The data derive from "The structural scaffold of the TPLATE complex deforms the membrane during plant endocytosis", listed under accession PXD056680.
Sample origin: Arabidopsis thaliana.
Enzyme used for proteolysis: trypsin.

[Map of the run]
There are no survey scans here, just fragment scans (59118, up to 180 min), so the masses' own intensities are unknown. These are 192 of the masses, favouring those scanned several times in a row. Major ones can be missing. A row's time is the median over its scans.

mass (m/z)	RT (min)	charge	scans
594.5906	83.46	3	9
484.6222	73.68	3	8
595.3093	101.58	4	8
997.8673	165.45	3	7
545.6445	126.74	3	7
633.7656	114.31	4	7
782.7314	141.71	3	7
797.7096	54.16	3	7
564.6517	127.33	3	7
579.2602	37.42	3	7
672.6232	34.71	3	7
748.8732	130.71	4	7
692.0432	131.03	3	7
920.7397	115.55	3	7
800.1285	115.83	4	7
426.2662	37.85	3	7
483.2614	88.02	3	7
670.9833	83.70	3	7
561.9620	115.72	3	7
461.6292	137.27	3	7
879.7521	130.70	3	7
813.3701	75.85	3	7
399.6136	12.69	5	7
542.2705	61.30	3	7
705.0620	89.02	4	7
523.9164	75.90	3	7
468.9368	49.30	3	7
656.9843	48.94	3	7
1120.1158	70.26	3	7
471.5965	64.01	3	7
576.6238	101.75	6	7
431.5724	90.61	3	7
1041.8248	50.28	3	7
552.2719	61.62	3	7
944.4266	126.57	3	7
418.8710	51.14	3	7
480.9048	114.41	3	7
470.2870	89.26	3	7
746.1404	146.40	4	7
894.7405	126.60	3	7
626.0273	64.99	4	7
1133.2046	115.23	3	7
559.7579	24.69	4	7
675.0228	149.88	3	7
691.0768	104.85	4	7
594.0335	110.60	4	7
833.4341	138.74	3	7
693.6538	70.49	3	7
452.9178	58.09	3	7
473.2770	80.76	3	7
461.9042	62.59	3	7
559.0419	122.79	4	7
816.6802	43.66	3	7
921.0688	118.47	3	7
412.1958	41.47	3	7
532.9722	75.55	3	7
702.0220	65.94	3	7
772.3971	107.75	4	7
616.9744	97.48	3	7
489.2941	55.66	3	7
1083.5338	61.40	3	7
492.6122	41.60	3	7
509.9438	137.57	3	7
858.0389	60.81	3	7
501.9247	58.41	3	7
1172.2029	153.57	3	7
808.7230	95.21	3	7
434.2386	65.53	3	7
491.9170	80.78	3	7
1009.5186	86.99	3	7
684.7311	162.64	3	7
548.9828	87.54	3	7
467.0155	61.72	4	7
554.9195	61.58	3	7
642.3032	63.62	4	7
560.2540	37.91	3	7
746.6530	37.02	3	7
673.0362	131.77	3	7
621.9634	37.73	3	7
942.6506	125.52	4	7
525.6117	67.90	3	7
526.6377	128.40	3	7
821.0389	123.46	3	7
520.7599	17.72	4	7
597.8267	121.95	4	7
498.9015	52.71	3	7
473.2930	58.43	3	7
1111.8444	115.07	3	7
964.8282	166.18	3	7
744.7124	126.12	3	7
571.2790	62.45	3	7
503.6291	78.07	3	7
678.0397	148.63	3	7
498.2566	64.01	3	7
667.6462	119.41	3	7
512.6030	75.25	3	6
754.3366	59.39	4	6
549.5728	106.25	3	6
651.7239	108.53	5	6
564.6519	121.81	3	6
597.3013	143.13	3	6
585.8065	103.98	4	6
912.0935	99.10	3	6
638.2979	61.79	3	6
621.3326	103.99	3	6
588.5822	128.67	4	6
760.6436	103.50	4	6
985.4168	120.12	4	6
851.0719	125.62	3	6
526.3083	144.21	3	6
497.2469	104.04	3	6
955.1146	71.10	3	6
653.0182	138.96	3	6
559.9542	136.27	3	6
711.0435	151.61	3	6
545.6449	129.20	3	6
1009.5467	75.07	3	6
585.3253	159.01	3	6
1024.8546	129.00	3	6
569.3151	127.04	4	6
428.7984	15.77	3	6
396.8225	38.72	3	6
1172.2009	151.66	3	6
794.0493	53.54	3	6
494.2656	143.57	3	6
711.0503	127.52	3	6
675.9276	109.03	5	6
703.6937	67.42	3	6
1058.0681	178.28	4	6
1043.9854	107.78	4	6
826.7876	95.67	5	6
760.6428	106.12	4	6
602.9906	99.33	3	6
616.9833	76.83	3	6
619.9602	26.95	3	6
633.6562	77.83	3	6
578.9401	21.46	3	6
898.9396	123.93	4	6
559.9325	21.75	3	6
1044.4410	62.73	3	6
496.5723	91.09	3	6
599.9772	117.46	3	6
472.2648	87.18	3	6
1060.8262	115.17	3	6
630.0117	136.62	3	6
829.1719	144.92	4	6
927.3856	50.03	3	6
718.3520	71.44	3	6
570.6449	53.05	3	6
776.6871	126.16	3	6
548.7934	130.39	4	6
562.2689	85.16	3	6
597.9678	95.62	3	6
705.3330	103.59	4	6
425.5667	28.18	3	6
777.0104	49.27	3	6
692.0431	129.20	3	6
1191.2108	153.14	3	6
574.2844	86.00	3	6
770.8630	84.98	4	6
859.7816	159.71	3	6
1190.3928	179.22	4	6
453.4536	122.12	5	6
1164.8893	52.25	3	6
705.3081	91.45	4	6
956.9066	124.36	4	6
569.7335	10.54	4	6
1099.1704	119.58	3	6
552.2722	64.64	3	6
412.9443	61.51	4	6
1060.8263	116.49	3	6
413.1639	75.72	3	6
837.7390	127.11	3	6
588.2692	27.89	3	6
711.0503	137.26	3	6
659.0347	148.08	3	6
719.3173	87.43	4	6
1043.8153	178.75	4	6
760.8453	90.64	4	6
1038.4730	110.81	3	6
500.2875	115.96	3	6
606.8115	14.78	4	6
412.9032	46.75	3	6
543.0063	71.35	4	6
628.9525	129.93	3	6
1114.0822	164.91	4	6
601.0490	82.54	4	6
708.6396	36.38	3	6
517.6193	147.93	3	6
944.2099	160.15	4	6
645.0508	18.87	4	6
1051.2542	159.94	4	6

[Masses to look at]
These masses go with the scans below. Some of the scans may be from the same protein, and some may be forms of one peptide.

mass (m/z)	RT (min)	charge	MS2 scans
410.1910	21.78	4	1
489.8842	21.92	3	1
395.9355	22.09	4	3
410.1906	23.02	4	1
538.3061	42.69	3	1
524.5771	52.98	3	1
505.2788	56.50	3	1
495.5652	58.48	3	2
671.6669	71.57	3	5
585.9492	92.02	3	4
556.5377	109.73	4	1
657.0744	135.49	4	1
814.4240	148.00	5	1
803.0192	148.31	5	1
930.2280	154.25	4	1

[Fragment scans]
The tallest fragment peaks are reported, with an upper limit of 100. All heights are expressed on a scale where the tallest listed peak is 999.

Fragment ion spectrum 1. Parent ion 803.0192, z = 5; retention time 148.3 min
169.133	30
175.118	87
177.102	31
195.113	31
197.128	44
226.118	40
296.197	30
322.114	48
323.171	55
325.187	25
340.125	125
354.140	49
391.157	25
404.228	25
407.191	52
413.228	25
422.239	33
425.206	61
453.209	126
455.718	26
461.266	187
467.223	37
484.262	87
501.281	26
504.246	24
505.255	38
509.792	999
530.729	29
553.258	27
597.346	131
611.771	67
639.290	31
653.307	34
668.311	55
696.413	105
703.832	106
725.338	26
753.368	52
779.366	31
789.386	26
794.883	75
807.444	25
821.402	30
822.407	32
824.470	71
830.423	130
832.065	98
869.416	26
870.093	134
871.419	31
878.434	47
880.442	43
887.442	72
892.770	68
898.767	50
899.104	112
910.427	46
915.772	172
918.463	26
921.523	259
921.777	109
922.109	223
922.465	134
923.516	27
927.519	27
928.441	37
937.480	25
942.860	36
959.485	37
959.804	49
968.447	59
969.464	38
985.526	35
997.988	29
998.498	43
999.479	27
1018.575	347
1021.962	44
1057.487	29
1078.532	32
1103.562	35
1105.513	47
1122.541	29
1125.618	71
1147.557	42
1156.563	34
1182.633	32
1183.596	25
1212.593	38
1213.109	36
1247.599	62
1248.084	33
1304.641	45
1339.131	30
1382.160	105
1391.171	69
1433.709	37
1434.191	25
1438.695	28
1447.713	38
Peak identities:
509.792  y9^2
1018.575  y9
921.523  y8
461.266  y8^2
597.346  y5
453.209  b4
340.125  b3
899.104  b23^3 isotope
696.413  y6
1382.160  b24-H2O^2
832.065  b21^3
484.262  y4
175.118  y1
824.470  y7
1391.171  b24^2
1247.599  b21^2
968.447  b8
323.171  internal PPQ
898.767  b23^3
322.114  b3-H2O
1105.513  b9
197.128  internal VP
998.498  b26^3
226.118  internal PQ
1447.713  b25^2
467.223  internal SIEH
422.239  internal VPPQ
195.113  internal PP
639.290  b5
1339.131  b23-NH3^2
169.133  internal VP-CO
821.402  b7-H2O
997.988  b17^2
1438.695  b25-H2O^2
553.258  b9^2
869.416  b15^2
501.281  y9-NH3^2
413.228  y3
404.228  y7-NH3^2
807.444  y7-NH3
325.187  internal PQV
Proposed peptide: DSHIWSIEHPTYSALTRPLC(+57.02)ELSSLVPPQVLATHR (99%)
From: Transducin/WD40 repeat-like superfamily protein (TWD40-2, F4KIH8)

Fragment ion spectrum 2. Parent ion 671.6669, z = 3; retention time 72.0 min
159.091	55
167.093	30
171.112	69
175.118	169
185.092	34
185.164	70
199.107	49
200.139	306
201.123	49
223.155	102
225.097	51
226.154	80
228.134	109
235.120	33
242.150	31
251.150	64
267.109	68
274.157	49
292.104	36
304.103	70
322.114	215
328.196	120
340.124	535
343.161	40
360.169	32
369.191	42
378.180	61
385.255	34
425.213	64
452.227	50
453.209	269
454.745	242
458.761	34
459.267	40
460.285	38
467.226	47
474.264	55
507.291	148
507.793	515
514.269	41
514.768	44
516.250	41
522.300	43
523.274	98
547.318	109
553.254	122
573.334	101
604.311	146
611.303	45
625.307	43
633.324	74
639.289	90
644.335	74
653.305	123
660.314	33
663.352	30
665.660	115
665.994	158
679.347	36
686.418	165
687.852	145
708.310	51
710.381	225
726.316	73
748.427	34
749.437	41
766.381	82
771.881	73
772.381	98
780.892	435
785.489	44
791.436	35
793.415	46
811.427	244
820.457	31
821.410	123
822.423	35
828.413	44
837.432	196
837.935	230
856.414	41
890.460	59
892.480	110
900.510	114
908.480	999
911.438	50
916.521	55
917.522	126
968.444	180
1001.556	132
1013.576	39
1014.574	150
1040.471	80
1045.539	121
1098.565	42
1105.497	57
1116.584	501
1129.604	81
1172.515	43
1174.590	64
Compared with scan 1, the neutral mass is about 1998.08 Da lighter. Recurring here: that scan's b3, b4, b5, b8, b9, b9^2 and y1.
Peak identities:
908.480  y8
340.124  b3
780.892  y13^2
453.209  b4
811.427  y7
454.745  y8^2
837.935  y14^2 isotope
710.381  y6
322.114  b3-H2O
837.432  y14^2
968.444  b8
175.118  y1
665.994  precursor-NH3^3
604.311  y15^3
687.852  y12^2
553.254  b9^2
1045.539  y9
665.660  precursor-H2O^3
547.318  y5
223.155  internal HI-CO
772.381  y13-NH3^2
523.274  y9^2
639.289  b5
644.335  y11^2
633.324  y16^3
771.881  y13-H2O^2
726.316  b6
171.112  internal PT-CO
267.109  internal EH
251.150  internal HI
1174.590  y10
425.213  a4
1105.497  b9
159.091  immonium W
708.310  b6-H2O
225.097  internal SH
201.123  internal SI
199.107  internal PT
467.226  internal SIEH
793.415  y7-H2O
514.768  y9-H2O^2 isotope
514.269  y9-H2O^2
460.285  y4
235.120  internal HP
Proposed peptide: DSHIWSIEHPTYSALTR (99%)
From: Transducin/WD40 repeat-like superfamily protein (TWD40-2, F4KIH8)

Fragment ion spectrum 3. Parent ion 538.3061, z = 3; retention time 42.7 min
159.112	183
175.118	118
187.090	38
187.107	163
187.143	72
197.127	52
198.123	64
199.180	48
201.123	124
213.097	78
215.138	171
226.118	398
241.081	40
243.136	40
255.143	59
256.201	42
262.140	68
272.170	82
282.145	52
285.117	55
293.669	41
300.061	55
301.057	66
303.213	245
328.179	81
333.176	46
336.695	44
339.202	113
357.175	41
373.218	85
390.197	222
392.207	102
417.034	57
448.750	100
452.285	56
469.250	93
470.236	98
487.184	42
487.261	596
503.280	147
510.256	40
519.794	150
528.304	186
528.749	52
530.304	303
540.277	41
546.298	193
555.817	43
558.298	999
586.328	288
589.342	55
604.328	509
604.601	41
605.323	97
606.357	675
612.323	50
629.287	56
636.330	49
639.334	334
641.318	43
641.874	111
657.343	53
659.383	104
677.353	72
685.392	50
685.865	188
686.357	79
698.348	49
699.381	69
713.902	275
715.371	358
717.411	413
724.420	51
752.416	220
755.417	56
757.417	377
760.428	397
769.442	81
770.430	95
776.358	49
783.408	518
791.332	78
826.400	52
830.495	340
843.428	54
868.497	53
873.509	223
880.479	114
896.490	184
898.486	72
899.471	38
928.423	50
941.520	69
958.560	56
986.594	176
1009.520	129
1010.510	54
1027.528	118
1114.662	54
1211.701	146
Peak identities:
558.298  b6
487.261  b5
783.408  b8
604.328  y6
717.411  y7
830.495  y8
530.304  a6
390.197  y4
528.304  y10^2
896.490  b9
519.794  y10-NH3^2
503.280  y5
339.202  internal PQL
392.207  b8^2
448.750  b9^2
470.236  b5-NH3
469.250  b5-H2O
328.179  b7^2
941.520  y9-NH3
262.140  y2
958.560  y9
452.285  internal PQLI
755.417  a8
868.497  a9
333.176  y3
555.817  b11^2
357.175  internal IGAD
243.136  y5-H2O^2
187.090  y4-NH3^2
Proposed peptide: RVSGSAPQLITIGADK (99%)
From: Transducin/WD40 repeat-like superfamily protein (TWD40-2, F4KIH8)

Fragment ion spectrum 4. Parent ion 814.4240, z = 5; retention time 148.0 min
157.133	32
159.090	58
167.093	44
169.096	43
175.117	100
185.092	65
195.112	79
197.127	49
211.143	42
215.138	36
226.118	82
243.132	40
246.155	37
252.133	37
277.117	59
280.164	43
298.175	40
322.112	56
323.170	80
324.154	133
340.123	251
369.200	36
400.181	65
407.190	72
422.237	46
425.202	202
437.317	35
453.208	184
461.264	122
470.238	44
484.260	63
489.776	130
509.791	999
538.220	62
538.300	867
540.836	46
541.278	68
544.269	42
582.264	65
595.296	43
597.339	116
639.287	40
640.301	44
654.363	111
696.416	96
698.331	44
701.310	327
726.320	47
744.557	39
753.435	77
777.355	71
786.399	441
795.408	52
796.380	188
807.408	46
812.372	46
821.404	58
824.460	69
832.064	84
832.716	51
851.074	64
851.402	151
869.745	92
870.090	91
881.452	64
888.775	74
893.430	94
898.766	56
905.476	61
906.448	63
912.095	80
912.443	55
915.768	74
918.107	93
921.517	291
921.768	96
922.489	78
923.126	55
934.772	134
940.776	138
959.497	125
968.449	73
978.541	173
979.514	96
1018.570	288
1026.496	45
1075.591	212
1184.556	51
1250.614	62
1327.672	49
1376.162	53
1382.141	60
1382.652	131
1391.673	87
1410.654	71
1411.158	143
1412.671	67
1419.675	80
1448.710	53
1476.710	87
Peak identities:
509.791  y9^2
921.517  y8
1018.570  y9
340.123  b3
453.208  b4
851.402  b21^3 isotope
1411.158  b24-NH3^2
461.264  y8^2
597.339  y5
175.117  y1
696.416  y6
1419.675  b24^2
323.170  internal PPQ
888.775  b22^3
968.449  b8
1410.654  b24-H2O^2
824.460  y7
851.074  b21^3
484.260  y4
159.090  immonium W
821.404  b7-H2O
322.112  b3-H2O
1376.162  b23^2
726.320  b6
422.237  internal VPPQ
1026.496  b17^2
639.287  b5
Proposed peptide: DSHIWSIEH(+57.02)PTYSALTRPLC(+57.02)ELSSLVPPQVLATHR (40%); else DSHIWSIEHPTYSALTRPLC(+57.02)ELSSLVPPQVLATH(+57.02)R (20%); else DSHIWSIEHPTYSALTRPLC(+57.02)E(+57.02)LSSLVPPQVLATHR (5%)
The doubt is over which residue is modified.
From: Transducin/WD40 repeat-like superfamily protein (TWD40-2, F4KIH8), if the peptide is right

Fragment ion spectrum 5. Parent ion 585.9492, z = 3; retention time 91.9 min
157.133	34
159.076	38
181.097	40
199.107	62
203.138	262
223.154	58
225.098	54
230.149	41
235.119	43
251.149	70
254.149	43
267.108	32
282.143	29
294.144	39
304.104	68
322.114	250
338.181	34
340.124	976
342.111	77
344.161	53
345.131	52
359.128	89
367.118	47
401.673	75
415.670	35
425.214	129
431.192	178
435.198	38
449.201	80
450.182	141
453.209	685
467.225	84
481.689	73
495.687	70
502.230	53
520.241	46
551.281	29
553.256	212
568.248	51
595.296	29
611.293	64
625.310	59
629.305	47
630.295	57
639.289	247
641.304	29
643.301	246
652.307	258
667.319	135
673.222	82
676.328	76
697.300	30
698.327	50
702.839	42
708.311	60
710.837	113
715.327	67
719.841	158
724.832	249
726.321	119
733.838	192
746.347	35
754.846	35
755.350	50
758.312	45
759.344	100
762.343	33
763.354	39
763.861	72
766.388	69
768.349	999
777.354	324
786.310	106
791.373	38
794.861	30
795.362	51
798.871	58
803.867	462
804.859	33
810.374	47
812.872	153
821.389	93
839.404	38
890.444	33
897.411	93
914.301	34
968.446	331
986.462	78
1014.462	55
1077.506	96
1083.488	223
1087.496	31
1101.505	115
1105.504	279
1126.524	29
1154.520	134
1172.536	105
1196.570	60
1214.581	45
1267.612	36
Against scan 2, this peptide measures about 257.15 Da lighter. Shared peaks include that scan's b3, b4, b5, b6, b8, b9 and b9^2. Shifted by that mass: scan 2's y4 to 203.138 (y2 here).
Peak identities:
768.349  b13-H2O^2
340.124  b3
453.209  b4
803.867  b14-H2O^2
968.446  b8
777.354  b13^2
1105.504  b9
203.138  y2
652.307  b11^2
322.114  b3-H2O
724.832  b12-H2O^2
639.289  b5
643.301  b11-H2O^2
553.256  b9^2
733.838  b12^2
812.872  b14^2
425.214  a4
726.321  b6
1077.506  a9
821.389  b7-H2O
467.225  internal SIEH
449.201  internal PTYS
251.149  internal HI
611.293  a5
199.107  internal PT
708.311  b6-H2O
223.154  internal HI-CO
225.098  internal SH
698.327  a6
520.241  internal PTYSA
235.119  internal HP
181.097  internal PT-H2O
435.198  b4-H2O
839.404  b7
159.076  internal SA
338.181  internal SHI
267.108  internal EH
1087.496  b9-H2O
Proposed peptide: DSHIWSIEHPTYSAL (99%)
From: Transducin/WD40 repeat-like superfamily protein (TWD40-2, F4KIH8)

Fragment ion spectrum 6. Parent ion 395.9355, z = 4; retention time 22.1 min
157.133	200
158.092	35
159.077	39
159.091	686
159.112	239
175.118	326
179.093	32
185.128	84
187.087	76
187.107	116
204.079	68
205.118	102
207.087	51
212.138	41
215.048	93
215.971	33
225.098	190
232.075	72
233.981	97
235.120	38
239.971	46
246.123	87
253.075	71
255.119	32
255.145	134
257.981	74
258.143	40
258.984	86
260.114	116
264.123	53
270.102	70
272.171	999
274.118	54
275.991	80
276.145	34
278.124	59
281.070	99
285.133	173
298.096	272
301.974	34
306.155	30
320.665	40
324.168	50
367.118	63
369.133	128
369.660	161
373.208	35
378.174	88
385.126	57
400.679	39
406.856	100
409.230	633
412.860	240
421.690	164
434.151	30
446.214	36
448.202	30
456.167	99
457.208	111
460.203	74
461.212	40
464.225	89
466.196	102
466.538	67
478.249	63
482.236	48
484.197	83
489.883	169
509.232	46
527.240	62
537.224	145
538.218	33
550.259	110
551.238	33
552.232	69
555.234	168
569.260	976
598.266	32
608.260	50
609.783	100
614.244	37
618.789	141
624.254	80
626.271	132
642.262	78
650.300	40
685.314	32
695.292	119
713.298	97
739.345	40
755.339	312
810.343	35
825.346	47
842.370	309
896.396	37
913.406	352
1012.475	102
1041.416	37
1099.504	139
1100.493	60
Peak identities:
272.171  y2
159.091  immonium W
409.230  y3
913.406  y7
175.118  y1
755.339  y5
842.370  y6
298.096  internal C(+57.02)H
412.860  y10^3
159.112  internal SV-CO
157.133  a2
225.098  internal HS
489.883  y12^3
421.690  y6^2
369.660  y5-NH3^2
618.789  y10^2
1099.504  y9
255.145  y2-NH3
369.133  internal AC(+57.02)H
187.107  internal SV
457.208  y7^2
550.259  y9^2
1012.475  b9
205.118  y3^2
609.783  y10-H2O^2
456.167  internal AC(+57.02)HS
378.174  y5^2
246.123  internal SW-CO
185.128  b2
484.197  internal C(+57.02)HSV
232.075  internal AC(+57.02)
270.102  internal C(+57.02)H-CO
552.232  y4-NH3
204.079  internal AC(+57.02)-CO
367.118  internal C(+57.02)HS-H2O
385.126  internal C(+57.02)HS
274.118  internal SW
207.087  internal HS-H2O
324.168  internal HSV
825.346  y6-NH3
258.143  internal SVA
650.300  b6-H2O
159.077  internal AS
235.120  internal HP
158.092  y1-NH3
551.238  b5-H2O
448.202  y7-H2O^2
434.151  internal SWC(+57.02)
306.155  internal HSV-H2O
Proposed peptide: LAC(+57.02)HSVASWC(+57.02)HPR (99%)
From: Transducin/WD40 repeat-like superfamily protein (TWD40-2, F4KIH8)

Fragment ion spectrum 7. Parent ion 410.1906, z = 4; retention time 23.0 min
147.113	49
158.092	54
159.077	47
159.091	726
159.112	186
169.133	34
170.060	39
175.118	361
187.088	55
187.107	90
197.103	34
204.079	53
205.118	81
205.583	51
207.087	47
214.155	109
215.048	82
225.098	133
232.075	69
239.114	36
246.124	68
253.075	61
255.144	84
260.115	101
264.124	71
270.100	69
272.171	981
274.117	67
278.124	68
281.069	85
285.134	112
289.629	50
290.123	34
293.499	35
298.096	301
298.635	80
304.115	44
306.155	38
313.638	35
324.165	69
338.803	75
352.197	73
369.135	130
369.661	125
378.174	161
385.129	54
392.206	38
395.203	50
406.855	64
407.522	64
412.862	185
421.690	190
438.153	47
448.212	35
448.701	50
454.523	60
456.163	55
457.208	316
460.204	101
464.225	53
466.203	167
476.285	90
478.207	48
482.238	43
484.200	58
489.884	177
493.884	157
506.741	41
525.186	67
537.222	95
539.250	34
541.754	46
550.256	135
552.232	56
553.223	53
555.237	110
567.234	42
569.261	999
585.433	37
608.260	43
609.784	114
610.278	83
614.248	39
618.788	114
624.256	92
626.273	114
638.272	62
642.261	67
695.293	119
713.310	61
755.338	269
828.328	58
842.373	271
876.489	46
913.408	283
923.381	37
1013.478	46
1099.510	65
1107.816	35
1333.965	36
Against scan 6, the neutral mass is about 57.02 Da heavier. The peaks in common include scan 6's y6^2, y7, y7^2, y9, y9^2, y10^2, y10^3 and y12^3.
Peak identities:
569.261  y4
272.171  y2
159.091  immonium W
175.118  y1
457.208  y7^2
298.096  internal C(+57.02)H
913.408  y7
842.373  y6
755.338  y5
421.690  y6^2
159.112  internal SV-CO
412.862  y10^3
489.884  y12^3
466.203  y11^3
378.174  y5^2
550.256  y9^2
225.098  internal HS
369.135  internal AC(+57.02)H
369.661  y5-NH3^2
618.788  y10^2
626.273  b5
609.784  y10-H2O^2
285.134  y4^2
214.155  a2
187.107  internal SV
255.144  y2-NH3
610.278  y10-NH3^2
205.118  y3^2
232.075  internal AC(+57.02)
324.165  internal HSV
270.100  internal C(+57.02)H-CO
246.124  internal SW-CO
274.117  internal SW
1099.510  y9
484.200  internal C(+57.02)HSV
552.232  y4-NH3
456.163  internal AC(+57.02)HS
385.129  internal C(+57.02)HS
158.092  y1-NH3
204.079  internal AC(+57.02)-CO
395.203  internal HSVA
207.087  internal HS-H2O
159.077  internal AS
608.260  b5-H2O
506.741  y8^2
306.155  internal HSV-H2O
392.206  y3-NH3
313.638  b5^2
197.103  internal HS-CO
Proposed peptide: (+57.02)-LAC(+57.02)HSVASWC(+57.02)HPR (80%); else LAC(+57.02)H(+57.02)SVASWC(+57.02)HPR (10%)
The doubt is over which residue is modified.
From: Transducin/WD40 repeat-like superfamily protein (TWD40-2, F4KIH8)

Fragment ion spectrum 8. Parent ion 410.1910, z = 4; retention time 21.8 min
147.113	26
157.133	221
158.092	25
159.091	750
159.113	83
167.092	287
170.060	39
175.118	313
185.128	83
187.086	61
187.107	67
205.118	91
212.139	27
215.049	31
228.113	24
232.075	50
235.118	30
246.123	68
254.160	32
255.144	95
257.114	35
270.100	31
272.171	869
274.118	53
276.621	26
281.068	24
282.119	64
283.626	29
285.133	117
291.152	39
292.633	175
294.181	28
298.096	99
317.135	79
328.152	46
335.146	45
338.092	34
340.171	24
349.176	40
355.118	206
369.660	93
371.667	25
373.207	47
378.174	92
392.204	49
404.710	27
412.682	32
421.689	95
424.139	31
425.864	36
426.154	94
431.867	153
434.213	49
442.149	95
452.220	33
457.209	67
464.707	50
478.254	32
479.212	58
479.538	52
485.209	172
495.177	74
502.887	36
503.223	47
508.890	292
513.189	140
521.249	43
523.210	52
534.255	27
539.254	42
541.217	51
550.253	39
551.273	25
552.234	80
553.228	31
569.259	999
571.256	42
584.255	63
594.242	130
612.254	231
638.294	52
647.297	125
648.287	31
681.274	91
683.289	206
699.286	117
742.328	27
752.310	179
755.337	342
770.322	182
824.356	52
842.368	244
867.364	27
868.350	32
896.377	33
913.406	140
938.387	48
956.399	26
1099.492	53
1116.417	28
Against scan 6, this peptide measures about 57.02 Da heavier. Recurring here: scan 6's y3^2, y5, y5^2, y6, y6^2, y7, y7^2 and y9^2. Moved by the same mass, divided by the ion's charge: that scan's y10^2 to 647.297, y10^3 to 431.867, y12^3 to 508.890.
Peak identities:
569.259  y4
272.171  y2
159.091  immonium W
755.337  y5
175.118  y1
508.890  y12^3
842.368  y6
157.133  a2
355.118  internal C(+57.02)H(+57.02)
485.209  y11^3
431.867  y10^3
913.406  y7
513.189  internal AC(+57.02)H(+57.02)S
647.297  y10^2
285.133  y4^2
298.096  internal C(+57.02)H
442.149  internal C(+57.02)H(+57.02)S
421.689  y6^2
255.144  y2-NH3
426.154  internal AC(+57.02)H(+57.02)
369.660  y5-NH3^2
378.174  y5^2
205.118  y3^2
159.113  internal SV-CO
185.128  b2
552.234  y4-NH3
246.123  internal SW-CO
187.107  internal SV
457.209  y7^2
282.119  internal H(+57.02)S
274.118  internal SW
824.356  y6-H2O
638.294  y10-H2O^2
541.217  internal C(+57.02)H(+57.02)SV
232.075  internal AC(+57.02)
392.204  y3-NH3
550.253  y9^2
452.220  internal H(+57.02)SVA
896.377  y7-NH3
412.682  y6-H2O^2
254.160  y2-H2O
270.100  internal C(+57.02)H-CO
424.139  internal C(+57.02)H(+57.02)S-H2O
235.118  internal HP
276.621  y4-NH3^2
158.092  y1-NH3
Proposed peptide: LAC(+57.02)H(+57.02)SVASWC(+57.02)HPR (85%)
From: Transducin/WD40 repeat-like superfamily protein (TWD40-2, F4KIH8)

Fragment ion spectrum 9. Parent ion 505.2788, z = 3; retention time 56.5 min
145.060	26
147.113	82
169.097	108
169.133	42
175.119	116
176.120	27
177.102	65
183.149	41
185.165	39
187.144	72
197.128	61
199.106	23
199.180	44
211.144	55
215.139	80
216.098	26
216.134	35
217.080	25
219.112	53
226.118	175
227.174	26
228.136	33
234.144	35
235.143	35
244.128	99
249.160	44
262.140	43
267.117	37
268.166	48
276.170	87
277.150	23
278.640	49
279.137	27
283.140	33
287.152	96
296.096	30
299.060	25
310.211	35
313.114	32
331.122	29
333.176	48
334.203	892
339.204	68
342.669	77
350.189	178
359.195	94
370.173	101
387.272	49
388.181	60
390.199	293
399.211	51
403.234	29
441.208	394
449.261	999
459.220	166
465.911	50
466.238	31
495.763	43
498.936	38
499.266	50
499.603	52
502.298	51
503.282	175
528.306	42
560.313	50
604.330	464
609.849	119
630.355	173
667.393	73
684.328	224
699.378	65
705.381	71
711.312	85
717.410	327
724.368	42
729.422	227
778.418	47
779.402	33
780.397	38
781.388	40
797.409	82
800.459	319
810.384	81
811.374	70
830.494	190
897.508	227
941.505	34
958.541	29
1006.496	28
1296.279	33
Relative to scan 3, the neutral mass is about 99.08 Da lighter. Recurring here: that scan's y3, y4, y5, y6, y7, y8, y9 and y10^2. Shifted by that mass: that scan's b5 to 388.181 (b4 here), b6 to 459.220 (b5 here), b8 to 684.328 (b7 here), b9 to 797.409 (b8 here).
Peak identities:
604.330  y6
441.208  b5-H2O
717.410  y7
390.199  y4
684.328  b7
830.494  y8
226.118  b2-H2O
503.282  y5
459.220  b5
370.173  b4-H2O
244.128  b2
147.113  y1
797.409  b8
339.204  internal PQL
388.181  b4
499.603  precursor-NH3^3
499.266  precursor-H2O^3
333.176  y3
262.140  y2
528.306  y10^2
780.397  b8-NH3
216.134  a2
283.140  b3-H2O
779.402  b8-H2O
958.541  y9
216.098  internal GSA
Proposed peptide: (+57.02)-VSGSAPQLITIGADK (70%)
From: Transducin/WD40 repeat-like superfamily protein (TWD40-2, F4KIH8), if the peptide is right

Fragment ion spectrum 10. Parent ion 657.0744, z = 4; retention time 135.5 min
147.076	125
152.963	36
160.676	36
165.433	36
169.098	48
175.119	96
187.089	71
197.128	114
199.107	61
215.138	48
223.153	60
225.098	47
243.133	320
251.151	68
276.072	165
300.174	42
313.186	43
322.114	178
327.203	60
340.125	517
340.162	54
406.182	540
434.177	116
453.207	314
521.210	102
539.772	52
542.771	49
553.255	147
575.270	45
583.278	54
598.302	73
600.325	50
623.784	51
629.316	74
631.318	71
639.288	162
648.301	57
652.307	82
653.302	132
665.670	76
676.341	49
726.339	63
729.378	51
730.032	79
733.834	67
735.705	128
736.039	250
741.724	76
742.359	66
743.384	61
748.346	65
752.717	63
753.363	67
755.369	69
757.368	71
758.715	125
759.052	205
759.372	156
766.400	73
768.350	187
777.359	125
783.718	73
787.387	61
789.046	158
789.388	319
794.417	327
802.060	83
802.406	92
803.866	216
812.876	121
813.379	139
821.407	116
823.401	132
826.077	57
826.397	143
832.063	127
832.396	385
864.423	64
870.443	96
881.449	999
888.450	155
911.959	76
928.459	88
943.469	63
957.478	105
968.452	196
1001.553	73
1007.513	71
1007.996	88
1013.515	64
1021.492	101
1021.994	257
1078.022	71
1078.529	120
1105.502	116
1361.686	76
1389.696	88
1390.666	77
Compared with scan 2, the neutral mass is about 612.29 Da heavier. Shared peaks include scan 2's b3, b4, b5, b8, b9 and b9^2.
Peak identities:
340.125  b3
243.133  y2-H2O
453.207  b4
736.039  b19^3 isotope
803.866  b14-H2O^2
968.452  b8
768.350  b13-H2O^2
322.114  b3-H2O
639.288  b5
789.046  b20^3
888.450  y7
553.255  b9^2
813.379  b14^2 isotope
735.705  b19^3
832.063  b21^3
777.359  b13^2
812.876  b14^2
1078.529  y18-NH3^2
821.407  b7-H2O
1105.502  b9
870.443  y7-H2O
652.307  b11^2
665.670  b17^3
1001.553  y8
631.318  y5
1078.022  y18-H2O^2
733.834  b12^2
Proposed peptide: DSHIWSIEHPTYSALTRPLC(+57.02)EL (99%)
From: Transducin/WD40 repeat-like superfamily protein (TWD40-2, F4KIH8)

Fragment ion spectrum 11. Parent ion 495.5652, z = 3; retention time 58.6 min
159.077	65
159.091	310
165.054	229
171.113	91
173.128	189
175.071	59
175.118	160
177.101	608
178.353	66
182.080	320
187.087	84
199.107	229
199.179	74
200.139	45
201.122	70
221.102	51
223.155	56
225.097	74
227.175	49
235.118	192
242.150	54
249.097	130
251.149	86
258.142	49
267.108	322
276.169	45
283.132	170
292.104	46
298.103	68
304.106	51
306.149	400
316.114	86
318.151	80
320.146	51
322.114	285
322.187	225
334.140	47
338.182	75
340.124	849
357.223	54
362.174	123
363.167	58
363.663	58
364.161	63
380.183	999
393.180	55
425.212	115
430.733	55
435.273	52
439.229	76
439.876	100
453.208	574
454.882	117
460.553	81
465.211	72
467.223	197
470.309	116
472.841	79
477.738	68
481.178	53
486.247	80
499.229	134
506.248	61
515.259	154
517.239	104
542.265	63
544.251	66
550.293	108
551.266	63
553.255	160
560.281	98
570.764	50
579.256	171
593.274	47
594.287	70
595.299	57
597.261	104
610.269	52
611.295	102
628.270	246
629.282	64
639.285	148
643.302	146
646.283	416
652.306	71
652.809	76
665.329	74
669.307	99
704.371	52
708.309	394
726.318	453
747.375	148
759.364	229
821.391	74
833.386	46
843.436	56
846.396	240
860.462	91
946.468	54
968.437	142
Compared with scan 5, this peptide measures about 271.15 Da lighter. Recurring here: that scan's b3, b4, b5, b6, b8, b9^2 and b11^2.
Peak identities:
380.183  y3
340.124  b3
453.208  b4
726.318  b6
646.283  y5
708.309  b6-H2O
267.108  internal EH
182.080  y1
159.091  immonium W
322.114  b3-H2O
628.270  y5-H2O
846.396  y7
759.364  y6
199.107  internal PT
467.223  internal SIEH
235.118  internal HP
173.128  internal SI-CO
283.132  y2
553.255  b9^2
639.285  b5
643.302  b11-H2O^2
968.437  b8
499.229  y4-H2O
249.097  internal EH-H2O
362.174  y3-H2O
425.212  a4
517.239  y4
611.295  a5
171.113  internal PT-CO
251.149  internal HI
652.809  b11^2 isotope
338.182  internal SHI
225.097  internal SH
821.391  b7-H2O
465.211  internal EHPT
652.306  b11^2
201.122  internal SI
544.251  b9-H2O^2
364.161  internal EHP
175.071  a2
363.663  b6^2
223.155  internal HI-CO
320.146  b5^2
Proposed peptide: DSHIWSIEHPTY (99%)
From: Transducin/WD40 repeat-like superfamily protein (TWD40-2, F4KIH8)

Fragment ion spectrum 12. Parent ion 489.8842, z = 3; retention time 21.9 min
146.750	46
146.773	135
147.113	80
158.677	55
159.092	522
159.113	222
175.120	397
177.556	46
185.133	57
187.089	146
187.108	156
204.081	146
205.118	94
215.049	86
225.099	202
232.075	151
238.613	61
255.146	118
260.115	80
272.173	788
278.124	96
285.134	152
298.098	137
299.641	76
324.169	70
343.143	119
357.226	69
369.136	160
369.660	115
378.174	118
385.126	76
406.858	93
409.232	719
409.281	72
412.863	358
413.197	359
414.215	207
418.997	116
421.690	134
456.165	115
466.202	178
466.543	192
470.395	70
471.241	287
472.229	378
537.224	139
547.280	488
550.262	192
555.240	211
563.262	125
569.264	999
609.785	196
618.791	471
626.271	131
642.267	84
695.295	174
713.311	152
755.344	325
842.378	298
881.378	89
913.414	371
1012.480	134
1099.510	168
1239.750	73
Relative to scan 6, the neutral mass is about 113.08 Da lighter. Shared peaks include that scan's y5^2, y6, y6^2, y7, y9, y9^2, y10^2 and y10^3.
Peak identities:
569.264  y4
272.173  y2
409.232  y3
159.092  immonium W
618.791  y10^2
175.120  y1
913.414  y7
413.197  y10^3 isotope
412.863  y10^3
755.344  y5
842.378  y6
159.113  internal SV-CO
555.240  b5
225.099  internal HS
609.785  y10-H2O^2
550.262  y9^2
695.295  b7-H2O
1099.510  y9
369.136  b3
187.108  internal SV
713.311  b7
285.134  y4^2
232.075  b2
204.081  a2
537.224  b5-H2O
298.098  internal C(+57.02)H
421.690  y6^2
1012.480  y8
626.271  b6
255.146  y2-NH3
378.174  y5^2
369.660  y5-NH3^2
456.165  b4
278.124  b5^2
205.118  y3^2
881.378  b8-H2O
324.169  internal HSV
Proposed peptide: AC(+57.02)HSVASWC(+57.02)HPR (99%)
From: Transducin/WD40 repeat-like superfamily protein (TWD40-2, F4KIH8)

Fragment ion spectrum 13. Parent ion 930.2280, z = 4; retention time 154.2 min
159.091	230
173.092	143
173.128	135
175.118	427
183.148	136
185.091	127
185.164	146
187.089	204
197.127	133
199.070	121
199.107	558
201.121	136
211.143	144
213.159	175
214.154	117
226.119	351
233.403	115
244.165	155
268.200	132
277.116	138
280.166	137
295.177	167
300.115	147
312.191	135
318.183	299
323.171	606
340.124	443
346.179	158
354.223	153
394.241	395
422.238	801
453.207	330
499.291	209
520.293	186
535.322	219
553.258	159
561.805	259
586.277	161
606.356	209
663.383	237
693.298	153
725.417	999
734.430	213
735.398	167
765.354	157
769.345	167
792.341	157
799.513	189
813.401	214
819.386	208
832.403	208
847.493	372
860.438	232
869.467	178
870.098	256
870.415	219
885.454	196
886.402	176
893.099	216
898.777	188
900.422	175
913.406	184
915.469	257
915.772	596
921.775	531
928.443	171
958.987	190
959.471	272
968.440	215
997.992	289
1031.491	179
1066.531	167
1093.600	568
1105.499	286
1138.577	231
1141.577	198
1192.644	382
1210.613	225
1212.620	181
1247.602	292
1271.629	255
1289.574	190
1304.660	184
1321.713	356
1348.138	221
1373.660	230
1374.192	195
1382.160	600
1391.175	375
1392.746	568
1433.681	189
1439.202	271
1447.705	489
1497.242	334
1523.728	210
Compared with scan 1, the neutral mass is about 293.18 Da lighter. Recurring here: scan 1's b8, b9, b9^2, b17^2, b21^2, b23^3, b24^2 and b25^2.
Peak identities:
725.417  y7
422.238  internal VPPQ
323.171  internal PPQ
1382.160  b24-H2O^2
1447.705  b25^2
340.124  b3
1391.175  b24^2
1497.242  b26^2
453.207  b4
1247.602  b21^2
997.992  b17^2
1105.499  b9
1439.202  b25-NH3^2
159.091  immonium W
535.322  internal PPQVL
968.440  b8
606.356  internal PPQVLA
898.777  b23^3
553.258  b9^2
173.092  y2-H2O
Proposed peptide: DSHIWSIEHPTYSALTRPLC(+57.02)ELSSLVPPQVLAT (90%)
From: Transducin/WD40 repeat-like superfamily protein (TWD40-2, F4KIH8)

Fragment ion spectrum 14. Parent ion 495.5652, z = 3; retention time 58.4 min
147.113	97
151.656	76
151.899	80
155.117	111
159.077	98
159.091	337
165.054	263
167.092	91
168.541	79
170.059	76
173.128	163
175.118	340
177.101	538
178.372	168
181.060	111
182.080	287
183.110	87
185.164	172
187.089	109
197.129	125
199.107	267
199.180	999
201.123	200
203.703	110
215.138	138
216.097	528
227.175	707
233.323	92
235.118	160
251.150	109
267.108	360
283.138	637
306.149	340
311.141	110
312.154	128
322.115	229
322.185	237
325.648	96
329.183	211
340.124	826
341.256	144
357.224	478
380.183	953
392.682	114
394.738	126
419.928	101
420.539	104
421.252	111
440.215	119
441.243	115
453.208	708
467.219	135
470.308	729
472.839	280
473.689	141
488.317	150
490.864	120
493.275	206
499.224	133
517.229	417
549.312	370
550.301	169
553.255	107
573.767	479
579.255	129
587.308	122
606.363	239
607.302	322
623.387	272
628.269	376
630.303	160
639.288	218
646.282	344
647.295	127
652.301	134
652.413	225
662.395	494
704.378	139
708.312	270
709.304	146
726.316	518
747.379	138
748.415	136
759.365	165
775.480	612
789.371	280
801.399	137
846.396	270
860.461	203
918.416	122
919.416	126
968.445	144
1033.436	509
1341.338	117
The same precursor as scan 11 and at about the same time. Recurring here: scan 11's b8, b9^2, b11^2, y1, y3, y5, y6 and y7.
Peak identities:
380.183  y3
340.124  b3
453.208  b4
726.316  b6
628.269  y5-H2O
646.282  y5
159.091  immonium W
182.080  y1
846.396  y7
708.312  b6-H2O
322.115  b3-H2O
639.288  b5
759.365  y6
968.445  b8
652.301  b11^2
499.224  y4-H2O
311.141  b5-H2O^2
553.255  b9^2
Proposed peptide: DSHIWSIEHPTY (99%)
From: Transducin/WD40 repeat-like superfamily protein (TWD40-2, F4KIH8)

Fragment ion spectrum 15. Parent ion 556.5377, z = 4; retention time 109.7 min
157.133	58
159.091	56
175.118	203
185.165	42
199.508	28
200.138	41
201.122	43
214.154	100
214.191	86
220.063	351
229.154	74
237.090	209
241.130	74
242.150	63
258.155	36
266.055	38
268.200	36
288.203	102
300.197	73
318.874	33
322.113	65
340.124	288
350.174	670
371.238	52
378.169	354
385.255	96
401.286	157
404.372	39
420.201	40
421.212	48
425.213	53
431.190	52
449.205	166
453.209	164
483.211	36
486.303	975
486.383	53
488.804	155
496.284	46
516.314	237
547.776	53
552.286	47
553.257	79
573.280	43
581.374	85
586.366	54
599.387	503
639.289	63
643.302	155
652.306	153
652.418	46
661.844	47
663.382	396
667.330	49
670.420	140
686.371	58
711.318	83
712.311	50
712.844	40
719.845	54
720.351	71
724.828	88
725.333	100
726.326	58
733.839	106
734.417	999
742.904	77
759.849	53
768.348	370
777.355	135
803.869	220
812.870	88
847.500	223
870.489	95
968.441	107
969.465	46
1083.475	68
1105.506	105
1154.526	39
Relative to scan 2, this peptide measures about 210.14 Da heavier. The peaks in common include scan 2's b3, b4, b5, b6, b8, b9 and b9^2. Moved by the same mass: scan 2's y1 to 385.255 (y3 here), y4 to 670.420 (y6 here).
Peak identities:
486.303  y4
599.387  y5
768.348  b13-H2O^2
340.124  b3
803.869  b14-H2O^2
449.205  internal PTYS
453.209  b4
643.302  b11-H2O^2
652.306  b11^2
670.420  y6
777.355  b13^2
968.441  b8
733.839  b12^2
1105.506  b9
725.333  b12-H2O^2 isotope
385.255  y3
812.870  b14^2
724.828  b12-H2O^2
581.374  y5-H2O
553.257  b9^2
229.154  y2
300.197  y5^2
322.113  b3-H2O
639.289  b5
726.326  b6
159.091  immonium W
425.213  a4
371.238  internal LTR
652.418  y6-H2O
201.122  internal SI
420.201  b7^2
258.155  internal TR
Proposed peptide: DSHIWSIEHPTYSALTRPL (99%)
From: Transducin/WD40 repeat-like superfamily protein (TWD40-2, F4KIH8)

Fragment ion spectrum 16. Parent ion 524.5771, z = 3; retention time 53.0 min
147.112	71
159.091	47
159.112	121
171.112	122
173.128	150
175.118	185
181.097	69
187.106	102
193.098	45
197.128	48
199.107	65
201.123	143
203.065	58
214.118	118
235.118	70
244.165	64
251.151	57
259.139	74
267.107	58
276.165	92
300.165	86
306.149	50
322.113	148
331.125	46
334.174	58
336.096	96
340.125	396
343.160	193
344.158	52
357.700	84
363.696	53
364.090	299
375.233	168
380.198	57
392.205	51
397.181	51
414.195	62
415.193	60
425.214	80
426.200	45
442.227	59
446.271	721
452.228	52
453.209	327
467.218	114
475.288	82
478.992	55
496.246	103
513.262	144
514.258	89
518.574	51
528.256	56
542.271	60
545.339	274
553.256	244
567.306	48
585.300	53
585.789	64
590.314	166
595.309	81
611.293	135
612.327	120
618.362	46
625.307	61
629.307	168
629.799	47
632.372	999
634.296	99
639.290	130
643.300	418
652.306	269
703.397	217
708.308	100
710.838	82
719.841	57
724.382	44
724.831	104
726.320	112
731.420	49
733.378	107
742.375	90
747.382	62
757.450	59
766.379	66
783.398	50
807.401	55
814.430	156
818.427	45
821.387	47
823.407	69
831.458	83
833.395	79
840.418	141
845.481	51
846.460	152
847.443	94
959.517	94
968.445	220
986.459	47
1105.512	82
Against scan 11, the neutral mass is about 87.04 Da heavier. Recurring here: that scan's b3, b4, b5, b6, b8, b9^2 and b11^2. Moved by the same mass: scan 11's y3 to 467.218 (y4 here).
Peak identities:
643.300  b11-H2O^2
340.125  b3
453.209  b4
652.306  b11^2
553.256  b9^2
968.445  b8
322.113  b3-H2O
611.293  a5
639.290  b5
467.218  y4
726.320  b6
724.831  b12-H2O^2
708.308  b6-H2O
1105.512  b9
425.214  a4
203.065  b2
719.841  y12-H2O^2
518.574  precursor-H2O^3
159.091  immonium W
821.387  b7-H2O
Proposed peptide: DSHIWSIEHPTYS (99%)
From: Transducin/WD40 repeat-like superfamily protein (TWD40-2, F4KIH8)

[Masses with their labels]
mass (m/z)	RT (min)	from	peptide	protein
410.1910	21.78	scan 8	LAC(+57.02)H(+57.02)SVASWC(+57.02)HPR	TWD40-2
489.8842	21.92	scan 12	AC(+57.02)HSVASWC(+57.02)HPR	TWD40-2
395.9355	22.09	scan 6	LAC(+57.02)HSVASWC(+57.02)HPR	TWD40-2
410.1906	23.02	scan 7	(+57.02)-LAC(+57.02)HSVASWC(+57.02)HPR (site uncertain)	TWD40-2
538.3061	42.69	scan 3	RVSGSAPQLITIGADK	TWD40-2
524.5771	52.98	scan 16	DSHIWSIEHPTYS	TWD40-2
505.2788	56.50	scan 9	(+57.02)-VSGSAPQLITIGADK (uncertain)	TWD40-2, if the peptide is right
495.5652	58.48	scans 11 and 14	DSHIWSIEHPTY	TWD40-2
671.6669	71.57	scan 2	DSHIWSIEHPTYSALTR	TWD40-2
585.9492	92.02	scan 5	DSHIWSIEHPTYSAL	TWD40-2
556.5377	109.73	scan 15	DSHIWSIEHPTYSALTRPL	TWD40-2
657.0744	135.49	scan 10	DSHIWSIEHPTYSALTRPLC(+57.02)EL	TWD40-2
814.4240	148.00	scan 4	DSHIWSIEH(+57.02)PTYSALTRPLC(+57.02)ELSSLVPPQVLATHR (only a guess)	TWD40-2, if the peptide is right
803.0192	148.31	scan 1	DSHIWSIEHPTYSALTRPLC(+57.02)ELSSLVPPQVLATHR	TWD40-2
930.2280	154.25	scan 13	DSHIWSIEHPTYSALTRPLC(+57.02)ELSSLVPPQVLAT	TWD40-2

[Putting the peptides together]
- Scans 1, 2, 3, 5, 6, 7, 8, 10, 11, 12, 13, 14, 15 and 16: 11 peptides of Transducin/WD40 repeat-like superfamily protein (TWD40-2, F4KIH8). These scans cover residues 273-288, 310-322 and 334-368 of its 1377 residues. Scans 4 and 9 may belong here too.